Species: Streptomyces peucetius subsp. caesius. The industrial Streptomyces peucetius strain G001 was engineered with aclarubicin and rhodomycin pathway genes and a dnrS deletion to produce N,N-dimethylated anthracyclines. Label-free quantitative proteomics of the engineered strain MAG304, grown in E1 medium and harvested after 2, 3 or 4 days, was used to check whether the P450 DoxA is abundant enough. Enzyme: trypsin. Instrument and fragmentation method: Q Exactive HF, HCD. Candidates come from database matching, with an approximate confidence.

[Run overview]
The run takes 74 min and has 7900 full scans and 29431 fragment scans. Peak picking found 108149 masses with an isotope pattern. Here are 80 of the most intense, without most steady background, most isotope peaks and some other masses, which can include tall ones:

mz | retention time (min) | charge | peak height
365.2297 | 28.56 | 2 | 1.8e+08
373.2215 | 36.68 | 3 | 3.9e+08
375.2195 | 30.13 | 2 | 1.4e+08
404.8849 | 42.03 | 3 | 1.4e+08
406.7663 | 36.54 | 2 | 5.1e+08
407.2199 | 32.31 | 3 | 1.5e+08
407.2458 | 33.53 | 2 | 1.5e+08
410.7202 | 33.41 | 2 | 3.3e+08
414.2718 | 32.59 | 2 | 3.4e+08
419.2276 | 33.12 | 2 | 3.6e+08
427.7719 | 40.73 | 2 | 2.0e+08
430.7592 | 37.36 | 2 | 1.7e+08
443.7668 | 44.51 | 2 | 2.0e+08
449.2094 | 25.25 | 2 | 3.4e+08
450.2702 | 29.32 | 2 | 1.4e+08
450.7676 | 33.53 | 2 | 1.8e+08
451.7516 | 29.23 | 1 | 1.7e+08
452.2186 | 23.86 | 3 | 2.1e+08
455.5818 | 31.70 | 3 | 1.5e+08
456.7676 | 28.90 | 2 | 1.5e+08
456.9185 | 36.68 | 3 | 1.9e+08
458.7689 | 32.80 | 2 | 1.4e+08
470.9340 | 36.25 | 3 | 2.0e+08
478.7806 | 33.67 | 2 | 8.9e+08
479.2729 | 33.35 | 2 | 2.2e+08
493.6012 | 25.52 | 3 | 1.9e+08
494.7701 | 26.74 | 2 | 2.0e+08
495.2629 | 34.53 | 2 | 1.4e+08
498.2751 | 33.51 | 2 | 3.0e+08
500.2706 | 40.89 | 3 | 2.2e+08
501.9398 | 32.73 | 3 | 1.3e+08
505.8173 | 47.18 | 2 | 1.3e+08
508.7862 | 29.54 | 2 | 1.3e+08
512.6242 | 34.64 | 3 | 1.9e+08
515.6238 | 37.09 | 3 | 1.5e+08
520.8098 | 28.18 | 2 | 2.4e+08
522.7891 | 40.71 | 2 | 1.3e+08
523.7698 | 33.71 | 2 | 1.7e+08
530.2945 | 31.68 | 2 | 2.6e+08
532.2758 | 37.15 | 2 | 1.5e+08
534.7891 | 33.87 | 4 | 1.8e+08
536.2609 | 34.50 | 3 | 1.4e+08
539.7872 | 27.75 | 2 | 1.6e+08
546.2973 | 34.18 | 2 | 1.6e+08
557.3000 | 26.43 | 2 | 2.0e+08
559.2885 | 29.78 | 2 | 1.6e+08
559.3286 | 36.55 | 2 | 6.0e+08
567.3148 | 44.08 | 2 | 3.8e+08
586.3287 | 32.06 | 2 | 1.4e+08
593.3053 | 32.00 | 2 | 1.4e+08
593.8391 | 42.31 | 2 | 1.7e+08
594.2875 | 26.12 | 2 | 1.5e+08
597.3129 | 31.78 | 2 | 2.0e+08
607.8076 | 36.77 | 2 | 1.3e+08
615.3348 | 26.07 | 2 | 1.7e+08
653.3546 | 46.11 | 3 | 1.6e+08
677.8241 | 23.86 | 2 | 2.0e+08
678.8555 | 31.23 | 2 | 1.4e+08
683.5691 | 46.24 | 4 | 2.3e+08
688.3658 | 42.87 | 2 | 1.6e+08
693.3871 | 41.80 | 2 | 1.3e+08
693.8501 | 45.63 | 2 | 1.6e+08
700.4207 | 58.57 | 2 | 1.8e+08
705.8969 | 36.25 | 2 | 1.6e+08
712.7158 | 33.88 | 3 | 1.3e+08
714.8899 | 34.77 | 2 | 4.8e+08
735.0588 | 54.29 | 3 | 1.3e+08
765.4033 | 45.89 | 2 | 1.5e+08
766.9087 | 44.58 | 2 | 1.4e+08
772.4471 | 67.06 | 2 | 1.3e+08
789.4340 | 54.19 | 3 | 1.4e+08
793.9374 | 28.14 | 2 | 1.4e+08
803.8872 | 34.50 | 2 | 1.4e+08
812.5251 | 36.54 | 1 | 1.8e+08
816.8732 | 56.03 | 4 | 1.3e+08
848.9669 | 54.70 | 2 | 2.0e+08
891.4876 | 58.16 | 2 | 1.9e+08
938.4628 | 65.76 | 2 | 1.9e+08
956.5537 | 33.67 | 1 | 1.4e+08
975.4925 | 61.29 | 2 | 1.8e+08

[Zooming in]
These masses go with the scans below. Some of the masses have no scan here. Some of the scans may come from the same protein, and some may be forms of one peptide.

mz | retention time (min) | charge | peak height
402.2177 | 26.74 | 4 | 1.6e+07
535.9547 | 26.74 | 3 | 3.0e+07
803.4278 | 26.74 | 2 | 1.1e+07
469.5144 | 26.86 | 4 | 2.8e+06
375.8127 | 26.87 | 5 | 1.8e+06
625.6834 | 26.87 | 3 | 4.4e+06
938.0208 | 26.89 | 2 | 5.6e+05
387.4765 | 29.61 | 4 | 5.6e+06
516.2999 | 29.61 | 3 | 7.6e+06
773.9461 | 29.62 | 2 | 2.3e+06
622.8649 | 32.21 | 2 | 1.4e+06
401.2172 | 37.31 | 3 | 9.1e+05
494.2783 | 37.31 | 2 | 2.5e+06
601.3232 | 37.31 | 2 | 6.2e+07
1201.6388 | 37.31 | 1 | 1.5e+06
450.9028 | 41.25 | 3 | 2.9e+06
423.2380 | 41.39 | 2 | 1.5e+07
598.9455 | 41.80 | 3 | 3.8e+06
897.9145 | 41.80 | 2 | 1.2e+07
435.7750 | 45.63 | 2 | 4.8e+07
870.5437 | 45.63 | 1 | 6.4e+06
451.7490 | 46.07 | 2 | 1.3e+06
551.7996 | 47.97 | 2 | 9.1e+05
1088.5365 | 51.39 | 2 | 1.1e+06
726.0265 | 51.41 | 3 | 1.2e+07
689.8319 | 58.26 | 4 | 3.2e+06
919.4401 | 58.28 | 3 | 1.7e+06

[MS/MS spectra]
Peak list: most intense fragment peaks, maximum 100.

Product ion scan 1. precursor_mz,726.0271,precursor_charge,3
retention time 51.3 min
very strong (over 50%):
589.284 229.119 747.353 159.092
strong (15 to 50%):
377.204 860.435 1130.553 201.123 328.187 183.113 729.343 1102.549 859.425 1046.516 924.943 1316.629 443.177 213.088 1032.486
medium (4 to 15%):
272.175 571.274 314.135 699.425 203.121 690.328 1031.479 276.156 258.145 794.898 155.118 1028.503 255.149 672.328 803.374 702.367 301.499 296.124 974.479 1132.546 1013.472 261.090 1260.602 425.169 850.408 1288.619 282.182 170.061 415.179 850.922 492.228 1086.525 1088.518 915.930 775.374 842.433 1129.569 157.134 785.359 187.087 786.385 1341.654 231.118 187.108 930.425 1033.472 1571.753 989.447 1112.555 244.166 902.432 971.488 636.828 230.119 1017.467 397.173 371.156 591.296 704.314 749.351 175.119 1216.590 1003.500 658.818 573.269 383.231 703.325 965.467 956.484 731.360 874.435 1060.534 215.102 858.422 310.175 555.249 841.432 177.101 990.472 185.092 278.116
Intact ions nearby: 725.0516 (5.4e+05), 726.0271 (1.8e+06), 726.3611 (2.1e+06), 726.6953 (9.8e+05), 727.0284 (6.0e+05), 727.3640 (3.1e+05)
Explained peaks:
ion	m/z
y2 +EK	276.156
y3 +T	377.204
y4 +D	492.228
y5 +P	589.284
y6 +T	690.328
y7 +G	747.353
y8 +L	860.435
y9 +W	1046.516
y14²⁺	794.898
y15²⁺ +E	859.425
y16²⁺ +M	924.943
y17²⁺ +V	974.479
b2 +LD	229.119
b3 +V	328.187
b8	930.425
b9 +T	1031.479
b10 +V	1130.553
b11 +W	1316.629
b11²⁺	658.818
y2-H2O	258.145
y5-H2O	571.274
y6-H2O	672.328
y7-H2O	729.343
y8-H2O	842.433
y9-H2O	1028.503
y14-NH3	1571.753
y14-NH3²⁺	786.385
y16-H2O²⁺	915.930
y17-H2O²⁺	965.467
b3-H2O	310.175
b9-H2O	1013.472
a2	201.123
a10	1102.549
int. PD-CO	185.092
int. DV-CO	187.108
int. VM-CO	203.121
int. PD	213.088
int. DV	215.102
int. VM	231.118
int. ME	261.090
int. TPD-H2O	296.124
int. TPD	314.135
int. GTPD	371.156
int. TPDT	415.179
int. PDTE	443.177
immonium W	159.092
Interpretation: LDVMEADRTVWLGTPDTEK, probability 99%

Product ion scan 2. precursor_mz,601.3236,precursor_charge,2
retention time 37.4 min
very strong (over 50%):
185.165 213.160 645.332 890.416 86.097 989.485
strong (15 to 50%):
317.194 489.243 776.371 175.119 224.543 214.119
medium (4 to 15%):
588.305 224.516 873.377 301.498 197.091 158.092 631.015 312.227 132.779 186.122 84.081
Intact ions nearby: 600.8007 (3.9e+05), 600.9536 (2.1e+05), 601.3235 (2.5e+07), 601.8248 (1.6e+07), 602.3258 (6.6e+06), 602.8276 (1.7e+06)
Explained peaks:
ion	m/z
y1 +R	175.119
y3 +AA	317.194
y5 +GD	489.243
y6 +V	588.305
y7 +G	645.332
y8 +M	776.371
y9 +N	890.416
y10 +V	989.485
b2 +IV	213.160
b3 +V	312.227
y1-NH3	158.092
a2	185.165
int. VN-CO	186.122
int. VN	214.119
immonium L/I	86.097
Interpretation: IVVNMGVGDAAR, probability 99%

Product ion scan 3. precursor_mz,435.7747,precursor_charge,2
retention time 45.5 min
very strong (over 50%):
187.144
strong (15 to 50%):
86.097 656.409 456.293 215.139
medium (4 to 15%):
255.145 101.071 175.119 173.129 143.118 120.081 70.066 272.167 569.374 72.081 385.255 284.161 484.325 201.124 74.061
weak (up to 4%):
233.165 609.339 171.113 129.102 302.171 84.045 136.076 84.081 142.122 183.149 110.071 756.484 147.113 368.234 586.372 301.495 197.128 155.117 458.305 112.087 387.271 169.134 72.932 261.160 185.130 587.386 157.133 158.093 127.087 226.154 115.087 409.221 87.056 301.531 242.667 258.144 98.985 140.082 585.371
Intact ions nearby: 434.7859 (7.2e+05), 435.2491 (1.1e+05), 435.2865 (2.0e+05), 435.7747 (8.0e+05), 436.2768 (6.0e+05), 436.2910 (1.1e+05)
Explained peaks:
ion	m/z
y1 +R	175.119
y3 +LP	385.255
y4 +A	456.293
y5 +L	569.374
y6 +S	656.409
b2 +TL	215.139
b3 +S	302.171
y1-NH3	158.093
y2-NH3	255.145
y3-NH3	368.234
b2-H2O	197.128
b3-H2O	284.161
a1	74.061
a2	187.144
int. LA-CO	157.133
int. LS-CO	173.129
int. LA	185.130
int. LS	201.124
immonium P	70.066
immonium L/I	86.097
immonium R-NH3	112.087
Interpretation: TLSLALPR, probability 99%

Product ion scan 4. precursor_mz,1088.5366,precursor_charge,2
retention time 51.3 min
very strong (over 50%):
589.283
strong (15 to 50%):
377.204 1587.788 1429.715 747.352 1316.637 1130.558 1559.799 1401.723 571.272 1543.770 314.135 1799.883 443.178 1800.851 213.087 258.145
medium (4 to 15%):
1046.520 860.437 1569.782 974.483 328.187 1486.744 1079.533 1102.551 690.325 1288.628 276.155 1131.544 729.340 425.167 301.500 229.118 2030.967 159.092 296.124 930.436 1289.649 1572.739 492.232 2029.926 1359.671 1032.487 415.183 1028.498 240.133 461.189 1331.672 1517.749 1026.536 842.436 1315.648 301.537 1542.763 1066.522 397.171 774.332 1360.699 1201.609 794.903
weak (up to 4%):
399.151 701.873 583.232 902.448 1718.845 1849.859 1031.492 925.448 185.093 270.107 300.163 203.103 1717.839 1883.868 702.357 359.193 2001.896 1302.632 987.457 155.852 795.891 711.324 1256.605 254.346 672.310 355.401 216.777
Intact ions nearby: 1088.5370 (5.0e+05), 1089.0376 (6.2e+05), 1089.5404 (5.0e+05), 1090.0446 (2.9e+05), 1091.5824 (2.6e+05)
Same neutral mass as scan 1, in a different charge state and at about the same time. Shared peaks include that scan's y4, y5, y6, y7, y8, y9, y14²⁺ and y17²⁺.
Explained peaks:
ion	m/z
y2 +EK	276.155
y3 +T	377.204
y4 +D	492.232
y5 +P	589.283
y6 +T	690.325
y7 +G	747.352
y8 +L	860.437
y9 +W	1046.520
y12²⁺ +RTV	701.873
y13 +D	1517.749
y14²⁺ +A	794.903
y15 +E	1717.839
y17²⁺ +VM	974.483
b2 +LD	229.118
b3 +V	328.187
b7	774.332
b8 +R	930.436
b9 +T	1031.492
b10 +V	1130.558
b11 +W	1316.637
b12 +L	1429.715
b13 +G	1486.744
b14 +T	1587.788
b16 +PD	1799.883
b18 +TE	2029.926
y2-H2O	258.145
y3-H2O	359.193
y5-H2O	571.272
y6-H2O	672.310
y7-H2O	729.340
y8-H2O	842.436
y9-H2O	1028.498
b14-H2O	1569.782
b17-NH3	1883.868
a10	1102.551
a12	1401.723
a14	1559.799
precursor-H2O²⁺	1079.533
int. PD-CO	185.093
int. PD	213.087
int. TPD-H2O	296.124
int. TPD	314.135
int. TPDT	415.183
int. PDTE	443.178
immonium W	159.092
y15 isotope	1718.845
Interpretation: LDVMEADRTVWLGTPDTEK, probability 99%

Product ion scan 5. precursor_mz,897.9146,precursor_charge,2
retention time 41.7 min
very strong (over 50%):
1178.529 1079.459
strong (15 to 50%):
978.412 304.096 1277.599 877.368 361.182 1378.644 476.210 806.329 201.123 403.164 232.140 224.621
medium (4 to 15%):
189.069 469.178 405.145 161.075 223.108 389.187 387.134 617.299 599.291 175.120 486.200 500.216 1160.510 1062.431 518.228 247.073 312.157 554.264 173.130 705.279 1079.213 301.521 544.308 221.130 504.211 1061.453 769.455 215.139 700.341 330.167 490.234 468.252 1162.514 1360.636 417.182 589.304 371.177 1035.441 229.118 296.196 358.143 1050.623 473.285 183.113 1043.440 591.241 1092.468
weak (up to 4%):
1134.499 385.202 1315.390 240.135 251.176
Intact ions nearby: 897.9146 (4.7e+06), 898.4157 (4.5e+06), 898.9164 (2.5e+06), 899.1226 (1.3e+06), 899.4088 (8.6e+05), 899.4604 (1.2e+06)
Explained peaks:
ion	m/z
y1 +R	175.120
y2 +G	232.140
y3 +E	361.182
y4 +D	476.210
y5 +D	591.241
y6 +N	705.279
y7 +T	806.329
y8 +A	877.368
y9 +T	978.412
y10 +T	1079.459
y11 +V	1178.529
y12 +V	1277.599
y13 +T	1378.644
b2 +GM	189.069
b3 +D	304.096
b4 +I	417.182
b5 +T	518.228
b6 +V	617.299
y10-H2O	1061.453
y10-NH3	1062.431
y11-H2O	1160.510
y13-H2O	1360.636
b5-H2O	500.216
b6-H2O	599.291
a2	161.075
a4	389.187
a5	490.234
a6	589.304
int. TV-CO	173.130
int. TV-H2O	183.113
int. TV	201.123
int. IT	215.139
int. DI	229.118
int. MD	247.073
int. DIT-H2O	312.157
int. DIT	330.167
Interpretation: GMDITVVTTATNDDEGR, probability 99%

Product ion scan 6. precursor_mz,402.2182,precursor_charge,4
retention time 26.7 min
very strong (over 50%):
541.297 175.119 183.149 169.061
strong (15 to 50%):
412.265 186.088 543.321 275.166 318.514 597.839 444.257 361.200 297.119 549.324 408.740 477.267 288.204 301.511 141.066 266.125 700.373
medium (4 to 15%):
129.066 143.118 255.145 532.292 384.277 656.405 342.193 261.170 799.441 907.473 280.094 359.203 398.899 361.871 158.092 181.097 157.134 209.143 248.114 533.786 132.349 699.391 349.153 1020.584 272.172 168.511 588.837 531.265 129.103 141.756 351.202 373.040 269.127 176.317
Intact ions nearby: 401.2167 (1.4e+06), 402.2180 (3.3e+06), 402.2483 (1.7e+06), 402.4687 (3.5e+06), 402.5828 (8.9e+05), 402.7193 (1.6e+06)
Explained peaks:
ion	m/z
y1 +R	175.119
y6²⁺	359.203
y7²⁺ +V	408.740
y8²⁺ +H	477.267
y8³⁺	318.514
y9³⁺ +A	342.193
y10²⁺ +G	541.297
y10³⁺	361.200
y11²⁺ +I	597.839
y11³⁺	398.899
y1-NH3	158.092
y6-H2O	699.391
y6-NH3	700.373
y7-NH3	799.441
y10-H2O²⁺	532.292
y11-H2O²⁺	588.837
b2-H2O	169.061
b3-H2O	297.119
int. GA	129.066
int. GQ	186.088
int. GAH	266.125
Interpretation: EGQPIGAHVTLRGDR, probability 99%

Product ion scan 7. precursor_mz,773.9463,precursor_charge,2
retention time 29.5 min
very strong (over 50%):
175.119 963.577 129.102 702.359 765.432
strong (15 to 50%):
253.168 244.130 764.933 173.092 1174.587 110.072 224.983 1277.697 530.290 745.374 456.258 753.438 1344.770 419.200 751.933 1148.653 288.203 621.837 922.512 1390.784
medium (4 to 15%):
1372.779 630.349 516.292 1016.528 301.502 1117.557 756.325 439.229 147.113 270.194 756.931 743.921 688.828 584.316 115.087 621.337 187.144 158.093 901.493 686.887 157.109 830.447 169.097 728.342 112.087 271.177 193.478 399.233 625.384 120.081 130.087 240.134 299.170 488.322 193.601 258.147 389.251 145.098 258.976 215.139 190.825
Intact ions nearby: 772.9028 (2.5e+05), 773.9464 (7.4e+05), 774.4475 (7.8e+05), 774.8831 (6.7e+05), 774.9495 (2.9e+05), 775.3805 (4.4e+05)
Explained peaks:
ion	m/z
y1 +R	175.119
y2 +L	288.203
y3 +T	389.251
y4 +V	488.322
y5 +H	625.384
y7 +GA	753.438
y9 +PI	963.577
y11 +GQ	1148.653
y12 +E	1277.697
b2 +LR	270.194
b3 +E	399.233
b4 +G	456.258
b5 +Q	584.316
b9	922.512
b10²⁺ +H	530.290
b12²⁺ +VT	630.349
b13 +L	1372.779
b13²⁺	686.887
y1-H2O	157.109
y1-NH3	158.093
y2-NH3	271.177
b2-NH3	253.168
b4-NH3	439.229
b12-H2O²⁺	621.337
b12-NH3²⁺	621.837
a13	1344.770
precursor-H2O²⁺	764.933
precursor-NH3²⁺	765.432
int. TL-CO	187.144
int. TL	215.139
immonium H	110.072
immonium R-NH3	112.087
Interpretation: LREGQPIGAHVTLR, probability 99%

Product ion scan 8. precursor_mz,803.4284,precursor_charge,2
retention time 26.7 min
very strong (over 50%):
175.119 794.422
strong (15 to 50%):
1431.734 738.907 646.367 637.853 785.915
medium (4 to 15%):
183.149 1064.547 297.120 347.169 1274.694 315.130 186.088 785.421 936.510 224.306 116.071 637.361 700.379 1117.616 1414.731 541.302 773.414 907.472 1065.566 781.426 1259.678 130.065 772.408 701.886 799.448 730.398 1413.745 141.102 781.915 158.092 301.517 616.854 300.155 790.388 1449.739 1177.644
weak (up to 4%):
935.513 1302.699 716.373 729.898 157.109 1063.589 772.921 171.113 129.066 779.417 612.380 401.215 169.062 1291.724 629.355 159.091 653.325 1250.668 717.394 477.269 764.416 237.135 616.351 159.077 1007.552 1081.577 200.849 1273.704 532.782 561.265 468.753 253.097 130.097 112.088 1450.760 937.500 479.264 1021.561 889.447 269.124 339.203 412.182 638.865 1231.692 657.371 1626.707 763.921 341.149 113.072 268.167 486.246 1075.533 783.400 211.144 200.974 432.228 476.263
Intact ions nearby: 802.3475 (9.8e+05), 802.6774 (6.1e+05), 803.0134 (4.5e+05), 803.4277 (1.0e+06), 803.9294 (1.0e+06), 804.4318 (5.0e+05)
Same neutral mass as scan 6, at another charge and at about the same time. Recurring here: scan 6's y1, y8²⁺ and y10²⁺.
Explained peaks:
ion	m/z
y1 +R	175.119
y3 +GD	347.169
y5 +LR	616.351
y6 +T	717.394
y8²⁺ +HV	477.269
y10 +GA	1081.577
y10²⁺	541.302
y12 +PI	1291.724
y12²⁺	646.367
y14²⁺ +GQ	738.907
b3 +EGQ	315.130
b4 +P	412.182
b7 +IGA	653.325
b8 +H	790.388
b9 +V	889.447
b12 +TLR	1259.678
b14 +GD	1431.734
b14²⁺	716.373
y1-H2O	157.109
y1-NH3	158.092
y4-NH3	486.246
y6-NH3	700.379
y7-NH3	799.448
y8-H2O	935.513
y8-NH3	936.510
y8-NH3²⁺	468.753
y9-NH3	1007.552
y10-H2O	1063.589
y10-NH3	1064.547
y10-NH3²⁺	532.782
y11-NH3	1177.644
y12-H2O	1273.704
y12-NH3	1274.694
y12-H2O²⁺	637.361
y12-NH3²⁺	637.853
y13-NH3²⁺	701.886
y14-H2O²⁺	729.898
y14-NH3²⁺	730.398
b2-H2O	169.062
b3-H2O	297.120
b14-H2O	1413.745
b14-NH3	1414.731
a2	159.077
a12	1231.692
precursor-H2O²⁺	794.422
int. GA	129.066
int. IG	171.113
int. PI-CO	183.149
int. GQ	186.088
int. PI	211.144
int. HV	237.135
int. PIG	268.167
int. QPI	339.203
int. PIGAH	476.263
immonium R-NH3	112.088
Interpretation: EGQPIGAHVTLRGDR, probability 99%

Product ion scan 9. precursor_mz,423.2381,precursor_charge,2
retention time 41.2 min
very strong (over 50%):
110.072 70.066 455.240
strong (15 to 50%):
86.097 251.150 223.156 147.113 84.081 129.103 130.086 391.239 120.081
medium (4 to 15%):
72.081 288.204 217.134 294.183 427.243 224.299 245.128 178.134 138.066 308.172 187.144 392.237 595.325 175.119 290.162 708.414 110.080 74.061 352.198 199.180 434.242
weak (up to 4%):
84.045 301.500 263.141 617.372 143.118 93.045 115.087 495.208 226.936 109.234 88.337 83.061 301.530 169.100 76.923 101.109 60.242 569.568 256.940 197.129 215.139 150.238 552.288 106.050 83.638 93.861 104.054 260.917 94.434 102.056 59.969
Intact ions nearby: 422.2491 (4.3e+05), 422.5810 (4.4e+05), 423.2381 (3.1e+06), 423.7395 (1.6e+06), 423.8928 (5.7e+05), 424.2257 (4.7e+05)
Explained peaks:
ion	m/z
y1 +K	147.113
y2 +F	294.183
y3 +P	391.239
y5 +GF	595.325
y6 +L	708.414
b2 +HL	251.150
b3 +G	308.172
b4 +F	455.240
b5 +P	552.288
y1-H2O	129.103
y1-NH3	130.086
b3-H2O	290.162
a2	223.156
a4	427.243
int. FP-CO	217.134
int. FP	245.128
immonium P	70.066
immonium K-NH3	84.081
immonium L/I	86.097
immonium K	101.109
immonium H	110.072
immonium F	120.081
Interpretation: HLGFPFK, probability 99%

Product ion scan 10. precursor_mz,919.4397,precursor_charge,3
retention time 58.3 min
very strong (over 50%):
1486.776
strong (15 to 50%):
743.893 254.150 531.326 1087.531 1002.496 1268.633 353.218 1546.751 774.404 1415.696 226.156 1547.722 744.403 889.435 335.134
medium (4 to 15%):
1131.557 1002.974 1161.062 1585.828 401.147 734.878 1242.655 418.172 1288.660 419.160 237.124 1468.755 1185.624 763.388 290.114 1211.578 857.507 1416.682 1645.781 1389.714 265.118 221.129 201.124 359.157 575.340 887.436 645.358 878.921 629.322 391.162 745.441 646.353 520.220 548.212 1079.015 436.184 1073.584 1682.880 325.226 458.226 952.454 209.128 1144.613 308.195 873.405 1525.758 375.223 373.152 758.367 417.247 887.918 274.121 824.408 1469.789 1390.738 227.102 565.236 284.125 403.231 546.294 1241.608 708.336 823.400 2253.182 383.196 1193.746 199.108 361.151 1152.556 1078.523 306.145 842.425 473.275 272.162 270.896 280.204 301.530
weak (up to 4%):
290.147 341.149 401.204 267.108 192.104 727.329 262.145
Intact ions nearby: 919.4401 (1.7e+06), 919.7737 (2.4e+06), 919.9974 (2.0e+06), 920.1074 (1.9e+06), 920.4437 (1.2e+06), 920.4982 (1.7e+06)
Explained peaks:
ion	m/z
y2 +DR	290.147
y3 +I	403.231
y4 +K	531.326
y5 +D	646.353
y6 +Q	774.404
y7 +D	889.435
y9 +EI	1131.557
y10 +H	1268.633
y11 +F	1415.696
y11²⁺	708.336
y12 +M	1546.751
y13 +V	1645.781
y13²⁺	823.400
y14²⁺ +Q	887.436
y16²⁺ +TE	1002.496
y18²⁺ +GL	1087.531
y19²⁺ +F	1161.062
y20²⁺ +T	1211.578
b3 +GNY	335.134
b4 +T	436.184
y5-NH3	629.322
y14-NH3²⁺	878.921
y18-H2O²⁺	1078.523
y18-NH3²⁺	1079.015
y19-NH3²⁺	1152.556
b4-H2O	418.172
b4-NH3	419.160
b5-H2O	565.236
int. GLT-H2O	254.150
int. GLT	272.162
int. TFG	306.145
int. TEQ	359.157
int. GLTE	401.204
int. TEQV	458.226
Interpretation: GNYTFGLTEQVMFHEIDQDKIDR, probability 99%

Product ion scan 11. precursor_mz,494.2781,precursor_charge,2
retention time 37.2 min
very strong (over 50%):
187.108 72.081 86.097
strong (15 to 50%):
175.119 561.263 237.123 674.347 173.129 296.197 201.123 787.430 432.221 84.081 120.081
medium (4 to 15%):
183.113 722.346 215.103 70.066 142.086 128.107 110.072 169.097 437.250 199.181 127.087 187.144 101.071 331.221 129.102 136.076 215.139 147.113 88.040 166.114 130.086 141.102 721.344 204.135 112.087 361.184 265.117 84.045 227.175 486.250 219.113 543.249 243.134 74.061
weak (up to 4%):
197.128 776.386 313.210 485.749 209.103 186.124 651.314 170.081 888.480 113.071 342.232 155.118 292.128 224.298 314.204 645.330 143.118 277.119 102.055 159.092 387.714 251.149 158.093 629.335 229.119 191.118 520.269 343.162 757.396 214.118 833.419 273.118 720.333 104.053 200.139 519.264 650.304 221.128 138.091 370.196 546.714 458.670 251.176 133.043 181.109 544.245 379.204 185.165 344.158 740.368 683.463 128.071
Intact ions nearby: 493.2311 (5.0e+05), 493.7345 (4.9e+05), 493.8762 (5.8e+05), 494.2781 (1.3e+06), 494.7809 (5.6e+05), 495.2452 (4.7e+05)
Explained peaks:
ion	m/z
y1 +R	175.119
y3 +AD	361.184
y4 +A	432.221
y5 +E	561.263
y6 +L	674.347
y7 +L	787.430
y8 +T	888.480
b2 +VT	201.123
b3 +L	314.204
y1-NH3	158.093
y2-NH3	273.118
y3-NH3	344.158
y5-H2O	543.249
b2-H2O	183.113
b3-H2O	296.197
a2	173.129
int. TL-CO	187.144
int. TL-H2O	197.128
int. LL-CO	199.181
int. TL	215.139
int. LL	227.175
int. LE	243.134
immonium V	72.081
immonium T	74.061
immonium E-H2O	84.045
immonium L/I	86.097
immonium D	88.040
immonium E	102.055
immonium R-NH3	112.087
Interpretation: VTLLEAADR, probability 99%

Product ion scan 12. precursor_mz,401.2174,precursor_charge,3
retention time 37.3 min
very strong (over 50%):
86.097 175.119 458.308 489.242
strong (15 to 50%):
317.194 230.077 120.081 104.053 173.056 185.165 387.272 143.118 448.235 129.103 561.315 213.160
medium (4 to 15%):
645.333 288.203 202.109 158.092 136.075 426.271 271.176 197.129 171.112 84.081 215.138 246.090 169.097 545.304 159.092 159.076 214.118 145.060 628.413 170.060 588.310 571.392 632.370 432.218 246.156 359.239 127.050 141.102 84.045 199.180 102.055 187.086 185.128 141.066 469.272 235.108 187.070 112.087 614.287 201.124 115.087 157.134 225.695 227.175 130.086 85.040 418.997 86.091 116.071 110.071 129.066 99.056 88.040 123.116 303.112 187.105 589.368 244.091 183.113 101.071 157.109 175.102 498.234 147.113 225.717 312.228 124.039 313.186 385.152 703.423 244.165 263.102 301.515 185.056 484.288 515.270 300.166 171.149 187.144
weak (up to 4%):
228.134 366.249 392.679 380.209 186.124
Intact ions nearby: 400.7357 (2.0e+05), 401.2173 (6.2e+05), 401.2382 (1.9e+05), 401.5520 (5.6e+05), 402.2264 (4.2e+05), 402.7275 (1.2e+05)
Same neutral mass as scan 2, in a different charge state and at about the same time. Recurring here: scan 2's b2, b3, y1, y3, y5, y6 and y7.
Explained peaks:
ion	m/z
y1 +R	175.119
y2 +A	246.156
y3 +A	317.194
y4 +D	432.218
y5 +G	489.242
y6 +V	588.310
y7 +G	645.333
b2 +IV	213.160
b3 +V	312.228
b4 +N	426.271
y1-H2O	157.109
y1-NH3	158.092
y3-NH3	300.166
a2	185.165
int. GVG	214.118
int. GDA	244.091
int. NMG	303.112
int. VVN	313.186
immonium L/I	86.097
immonium D	88.040
immonium M	104.053
immonium R-NH3	112.087
Interpretation: IVVNMGVGDAAR, probability 99%

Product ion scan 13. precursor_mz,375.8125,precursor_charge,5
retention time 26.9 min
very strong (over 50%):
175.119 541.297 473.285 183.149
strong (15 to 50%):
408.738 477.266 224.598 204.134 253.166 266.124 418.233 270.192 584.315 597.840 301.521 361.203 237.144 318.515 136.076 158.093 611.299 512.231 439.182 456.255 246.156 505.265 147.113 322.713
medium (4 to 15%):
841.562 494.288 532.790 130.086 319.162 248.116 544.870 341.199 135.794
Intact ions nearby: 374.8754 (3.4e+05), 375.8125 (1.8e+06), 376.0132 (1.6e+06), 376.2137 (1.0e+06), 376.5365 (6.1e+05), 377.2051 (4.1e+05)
Relative to scan 6, the neutral mass is about 269.18 Da heavier. The peaks in common include that scan's y1, y7²⁺, y8²⁺, y8³⁺, y10²⁺, y10³⁺ and y11²⁺.
Explained peaks:
ion	m/z
y1 +R	175.119
y7²⁺	408.738
y8²⁺ +H	477.266
y8³⁺	318.515
y10²⁺ +GA	541.297
y10³⁺	361.203
y11²⁺ +I	597.840
b2 +LR	270.192
b4 +EG	456.255
b5 +Q	584.315
y1-NH3	158.093
y10-NH3²⁺	532.790
b2-NH3	253.166
int. GAH	266.124
Interpretation: LREGQPIGAHVTLRGDR, probability 99%

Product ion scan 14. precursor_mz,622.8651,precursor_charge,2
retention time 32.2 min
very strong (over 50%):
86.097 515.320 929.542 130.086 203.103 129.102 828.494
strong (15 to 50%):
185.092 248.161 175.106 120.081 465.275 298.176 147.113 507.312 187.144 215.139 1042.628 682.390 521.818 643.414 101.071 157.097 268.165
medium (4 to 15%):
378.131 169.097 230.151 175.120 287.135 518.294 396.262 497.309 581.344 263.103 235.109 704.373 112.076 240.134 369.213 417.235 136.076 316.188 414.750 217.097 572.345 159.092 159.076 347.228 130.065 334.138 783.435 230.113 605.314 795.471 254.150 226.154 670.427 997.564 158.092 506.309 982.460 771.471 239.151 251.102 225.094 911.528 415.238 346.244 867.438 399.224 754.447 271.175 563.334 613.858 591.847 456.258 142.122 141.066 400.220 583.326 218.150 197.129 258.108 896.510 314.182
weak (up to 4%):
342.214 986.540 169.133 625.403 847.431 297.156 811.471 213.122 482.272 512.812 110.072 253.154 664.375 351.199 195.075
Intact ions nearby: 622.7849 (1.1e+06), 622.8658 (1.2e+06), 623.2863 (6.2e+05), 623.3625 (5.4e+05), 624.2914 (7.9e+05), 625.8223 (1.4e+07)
Explained peaks:
ion	m/z
y1 +K	147.113
y2 +T	248.161
y3 +V	347.228
y5 +PA	515.320
y6 +K	643.414
y7 +Q	771.471
y8 +G	828.494
y8²⁺	414.750
y9 +T	929.542
y9²⁺	465.275
y10 +I	1042.628
y10²⁺	521.818
y11²⁺ +T	572.345
b2 +TT	203.103
b3 +I	316.188
b4 +T	417.235
b10	997.564
y1-H2O	129.102
y1-NH3	130.086
y2-H2O	230.151
y5-H2O	497.309
y6-H2O	625.403
y7-NH3	754.447
y8-NH3	811.471
y9-H2O	911.528
y10-H2O²⁺	512.812
y11-H2O²⁺	563.334
b2-H2O	185.092
b3-H2O	298.176
b4-H2O	399.224
a2	175.106
precursor-H2O²⁺	613.858
int. TG-H2O	141.066
int. TG	159.076
int. PA	169.097
int. TI-CO	187.144
int. TI-H2O	197.129
int. TI	215.139
int. KP	226.154
int. PAV	268.165
int. TGQ	287.135
int. GQK	314.182
int. PAVT	369.213
int. KPAV	396.262
int. ITGQ	400.220
immonium L/I	86.097
immonium Q	101.071
Interpretation: TTITGQKPAVTK, probability 99%

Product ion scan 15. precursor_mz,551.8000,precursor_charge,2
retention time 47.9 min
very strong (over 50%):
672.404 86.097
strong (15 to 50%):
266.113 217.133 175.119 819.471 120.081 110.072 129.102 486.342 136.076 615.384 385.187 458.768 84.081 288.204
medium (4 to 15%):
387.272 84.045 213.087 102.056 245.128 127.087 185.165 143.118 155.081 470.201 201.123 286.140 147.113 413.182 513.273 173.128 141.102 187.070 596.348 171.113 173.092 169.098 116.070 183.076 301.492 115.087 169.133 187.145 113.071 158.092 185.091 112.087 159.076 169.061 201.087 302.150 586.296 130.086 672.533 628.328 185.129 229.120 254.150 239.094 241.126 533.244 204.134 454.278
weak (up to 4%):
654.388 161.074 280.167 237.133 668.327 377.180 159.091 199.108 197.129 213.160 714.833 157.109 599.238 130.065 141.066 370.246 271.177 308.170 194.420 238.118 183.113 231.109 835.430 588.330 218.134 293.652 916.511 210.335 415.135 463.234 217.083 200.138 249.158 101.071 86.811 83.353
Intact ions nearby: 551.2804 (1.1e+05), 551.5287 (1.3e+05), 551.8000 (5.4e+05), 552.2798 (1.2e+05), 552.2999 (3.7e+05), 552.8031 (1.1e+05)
Explained peaks:
ion	m/z
y1 +R	175.119
y2 +L	288.204
y3 +V	387.272
y4 +V	486.342
y5 +E	615.384
y6 +G	672.404
y7 +F	819.471
y8²⁺ +P	458.768
b2 +EG	187.070
y1-H2O	157.109
y1-NH3	158.092
y2-NH3	271.177
y3-NH3	370.246
y6-H2O	654.388
b2-H2O	169.061
b3-H2O	266.113
b4-H2O	413.182
b5-H2O	470.201
b6-H2O	599.238
a1	102.056
a2	159.076
int. GP-CO	127.087
int. GP	155.081
int. VL-CO	185.165
int. EV-CO	201.123
int. VL	213.160
int. PF-CO	217.133
int. EV	229.120
int. PF	245.128
int. GEV	286.140
int. GPF	302.150
immonium E-H2O	84.045
immonium L/I	86.097
immonium R-NH3	112.087
immonium F	120.081
int. PF-CO isotope	218.134
Interpretation: EGPFGEVVLR, probability 99%

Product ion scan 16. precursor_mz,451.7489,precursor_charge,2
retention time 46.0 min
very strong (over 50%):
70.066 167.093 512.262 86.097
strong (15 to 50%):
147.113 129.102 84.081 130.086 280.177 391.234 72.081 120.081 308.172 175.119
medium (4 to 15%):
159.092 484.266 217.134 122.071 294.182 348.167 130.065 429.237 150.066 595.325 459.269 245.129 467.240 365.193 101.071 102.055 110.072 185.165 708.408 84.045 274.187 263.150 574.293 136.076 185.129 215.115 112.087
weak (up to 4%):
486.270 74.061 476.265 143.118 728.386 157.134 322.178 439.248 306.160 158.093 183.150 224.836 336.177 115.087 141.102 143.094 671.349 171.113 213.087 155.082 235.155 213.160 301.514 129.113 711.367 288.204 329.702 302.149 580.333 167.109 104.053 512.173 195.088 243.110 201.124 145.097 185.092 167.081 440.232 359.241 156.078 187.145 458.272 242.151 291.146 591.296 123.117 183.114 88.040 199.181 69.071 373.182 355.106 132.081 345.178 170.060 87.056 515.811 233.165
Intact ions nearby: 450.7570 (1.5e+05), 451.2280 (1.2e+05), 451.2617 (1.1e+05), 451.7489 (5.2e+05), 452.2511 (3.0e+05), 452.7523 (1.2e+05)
Against scan 9, the neutral mass is about 57.02 Da heavier. Shared peaks include that scan's y1, y2, y3, y5 and y6. Moved by the same mass: scan 9's b2 to 308.172, b3 to 365.193, b4 to 512.262.
Explained peaks:
ion	m/z
y1 +K	147.113
y2 +F	294.182
y3 +P	391.234
y5 +GF	595.325
y6 +L	708.408
b1 +[Carbamidomethyl]-H	195.088
b2 +L	308.172
b3 +G	365.193
b4 +F	512.262
y1-H2O	129.102
y1-NH3	130.086
a1	167.093
a2	280.177
a4	484.266
int. LG-CO	143.118
int. LG	171.113
int. FP-CO	217.134
int. FP	245.129
int. GFP	302.149
immonium P	70.066
immonium K-NH3	84.081
immonium L/I	86.097
immonium H	110.072
immonium F	120.081
Interpretation: [Carbamidomethyl]-HLGFPFK, probability 75% / H[Carbamidomethyl]LGFPFK, probability 15%

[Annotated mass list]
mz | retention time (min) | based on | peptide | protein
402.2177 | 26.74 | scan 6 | EGQPIGAHVTLRGDR | rplE
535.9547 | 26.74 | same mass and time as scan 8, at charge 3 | EGQPIGAHVTLRGDR | rplE
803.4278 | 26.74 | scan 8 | EGQPIGAHVTLRGDR | rplE
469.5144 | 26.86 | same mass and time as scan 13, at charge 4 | LREGQPIGAHVTLRGDR | rplE
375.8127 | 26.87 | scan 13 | LREGQPIGAHVTLRGDR | rplE
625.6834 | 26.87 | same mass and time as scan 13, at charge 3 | LREGQPIGAHVTLRGDR | rplE
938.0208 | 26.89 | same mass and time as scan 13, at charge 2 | LREGQPIGAHVTLRGDR | rplE
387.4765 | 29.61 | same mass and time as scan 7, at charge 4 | LREGQPIGAHVTLR | rplE
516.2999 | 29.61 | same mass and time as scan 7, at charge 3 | LREGQPIGAHVTLR | rplE
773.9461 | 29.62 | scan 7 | LREGQPIGAHVTLR | rplE
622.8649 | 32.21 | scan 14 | TTITGQKPAVTK | rplE
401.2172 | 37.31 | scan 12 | IVVNMGVGDAAR | rplE
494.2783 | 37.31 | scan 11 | VTLLEAADR | -
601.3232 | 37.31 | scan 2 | IVVNMGVGDAAR | rplE
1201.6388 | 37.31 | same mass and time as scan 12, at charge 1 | IVVNMGVGDAAR | rplE
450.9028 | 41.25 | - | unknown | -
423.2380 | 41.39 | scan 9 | HLGFPFK | rplE
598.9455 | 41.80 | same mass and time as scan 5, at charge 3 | GMDITVVTTATNDDEGR | rplE
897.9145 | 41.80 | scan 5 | GMDITVVTTATNDDEGR | rplE
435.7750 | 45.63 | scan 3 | TLSLALPR | rplE
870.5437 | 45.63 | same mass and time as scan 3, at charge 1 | TLSLALPR | rplE
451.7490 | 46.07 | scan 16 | [Carbamidomethyl]-HLGFPFK (site uncertain) | rplE
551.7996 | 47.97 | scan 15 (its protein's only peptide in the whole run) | EGPFGEVVLR | Spermidine synthase (A0ABY6IBG3) (rests on one peptide)
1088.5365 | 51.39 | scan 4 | LDVMEADRTVWLGTPDTEK | -
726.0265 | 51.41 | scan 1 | LDVMEADRTVWLGTPDTEK | -
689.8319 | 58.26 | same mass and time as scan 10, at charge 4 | GNYTFGLTEQVMFHEIDQDKIDR | rplE
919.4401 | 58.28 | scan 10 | GNYTFGLTEQVMFHEIDQDKIDR | rplE

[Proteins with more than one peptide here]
- Scans 2, 3, 5, 6, 7, 8, 9, 10, 12, 13, 14 and 16: 9 peptides of Large ribosomal subunit protein uL5 (rplE, A0ABY6IA52). These scans cover residues 39-50, 63-74, 84-100, 108-115, 131-153, 156-172 and 177-183 of its 185 residues.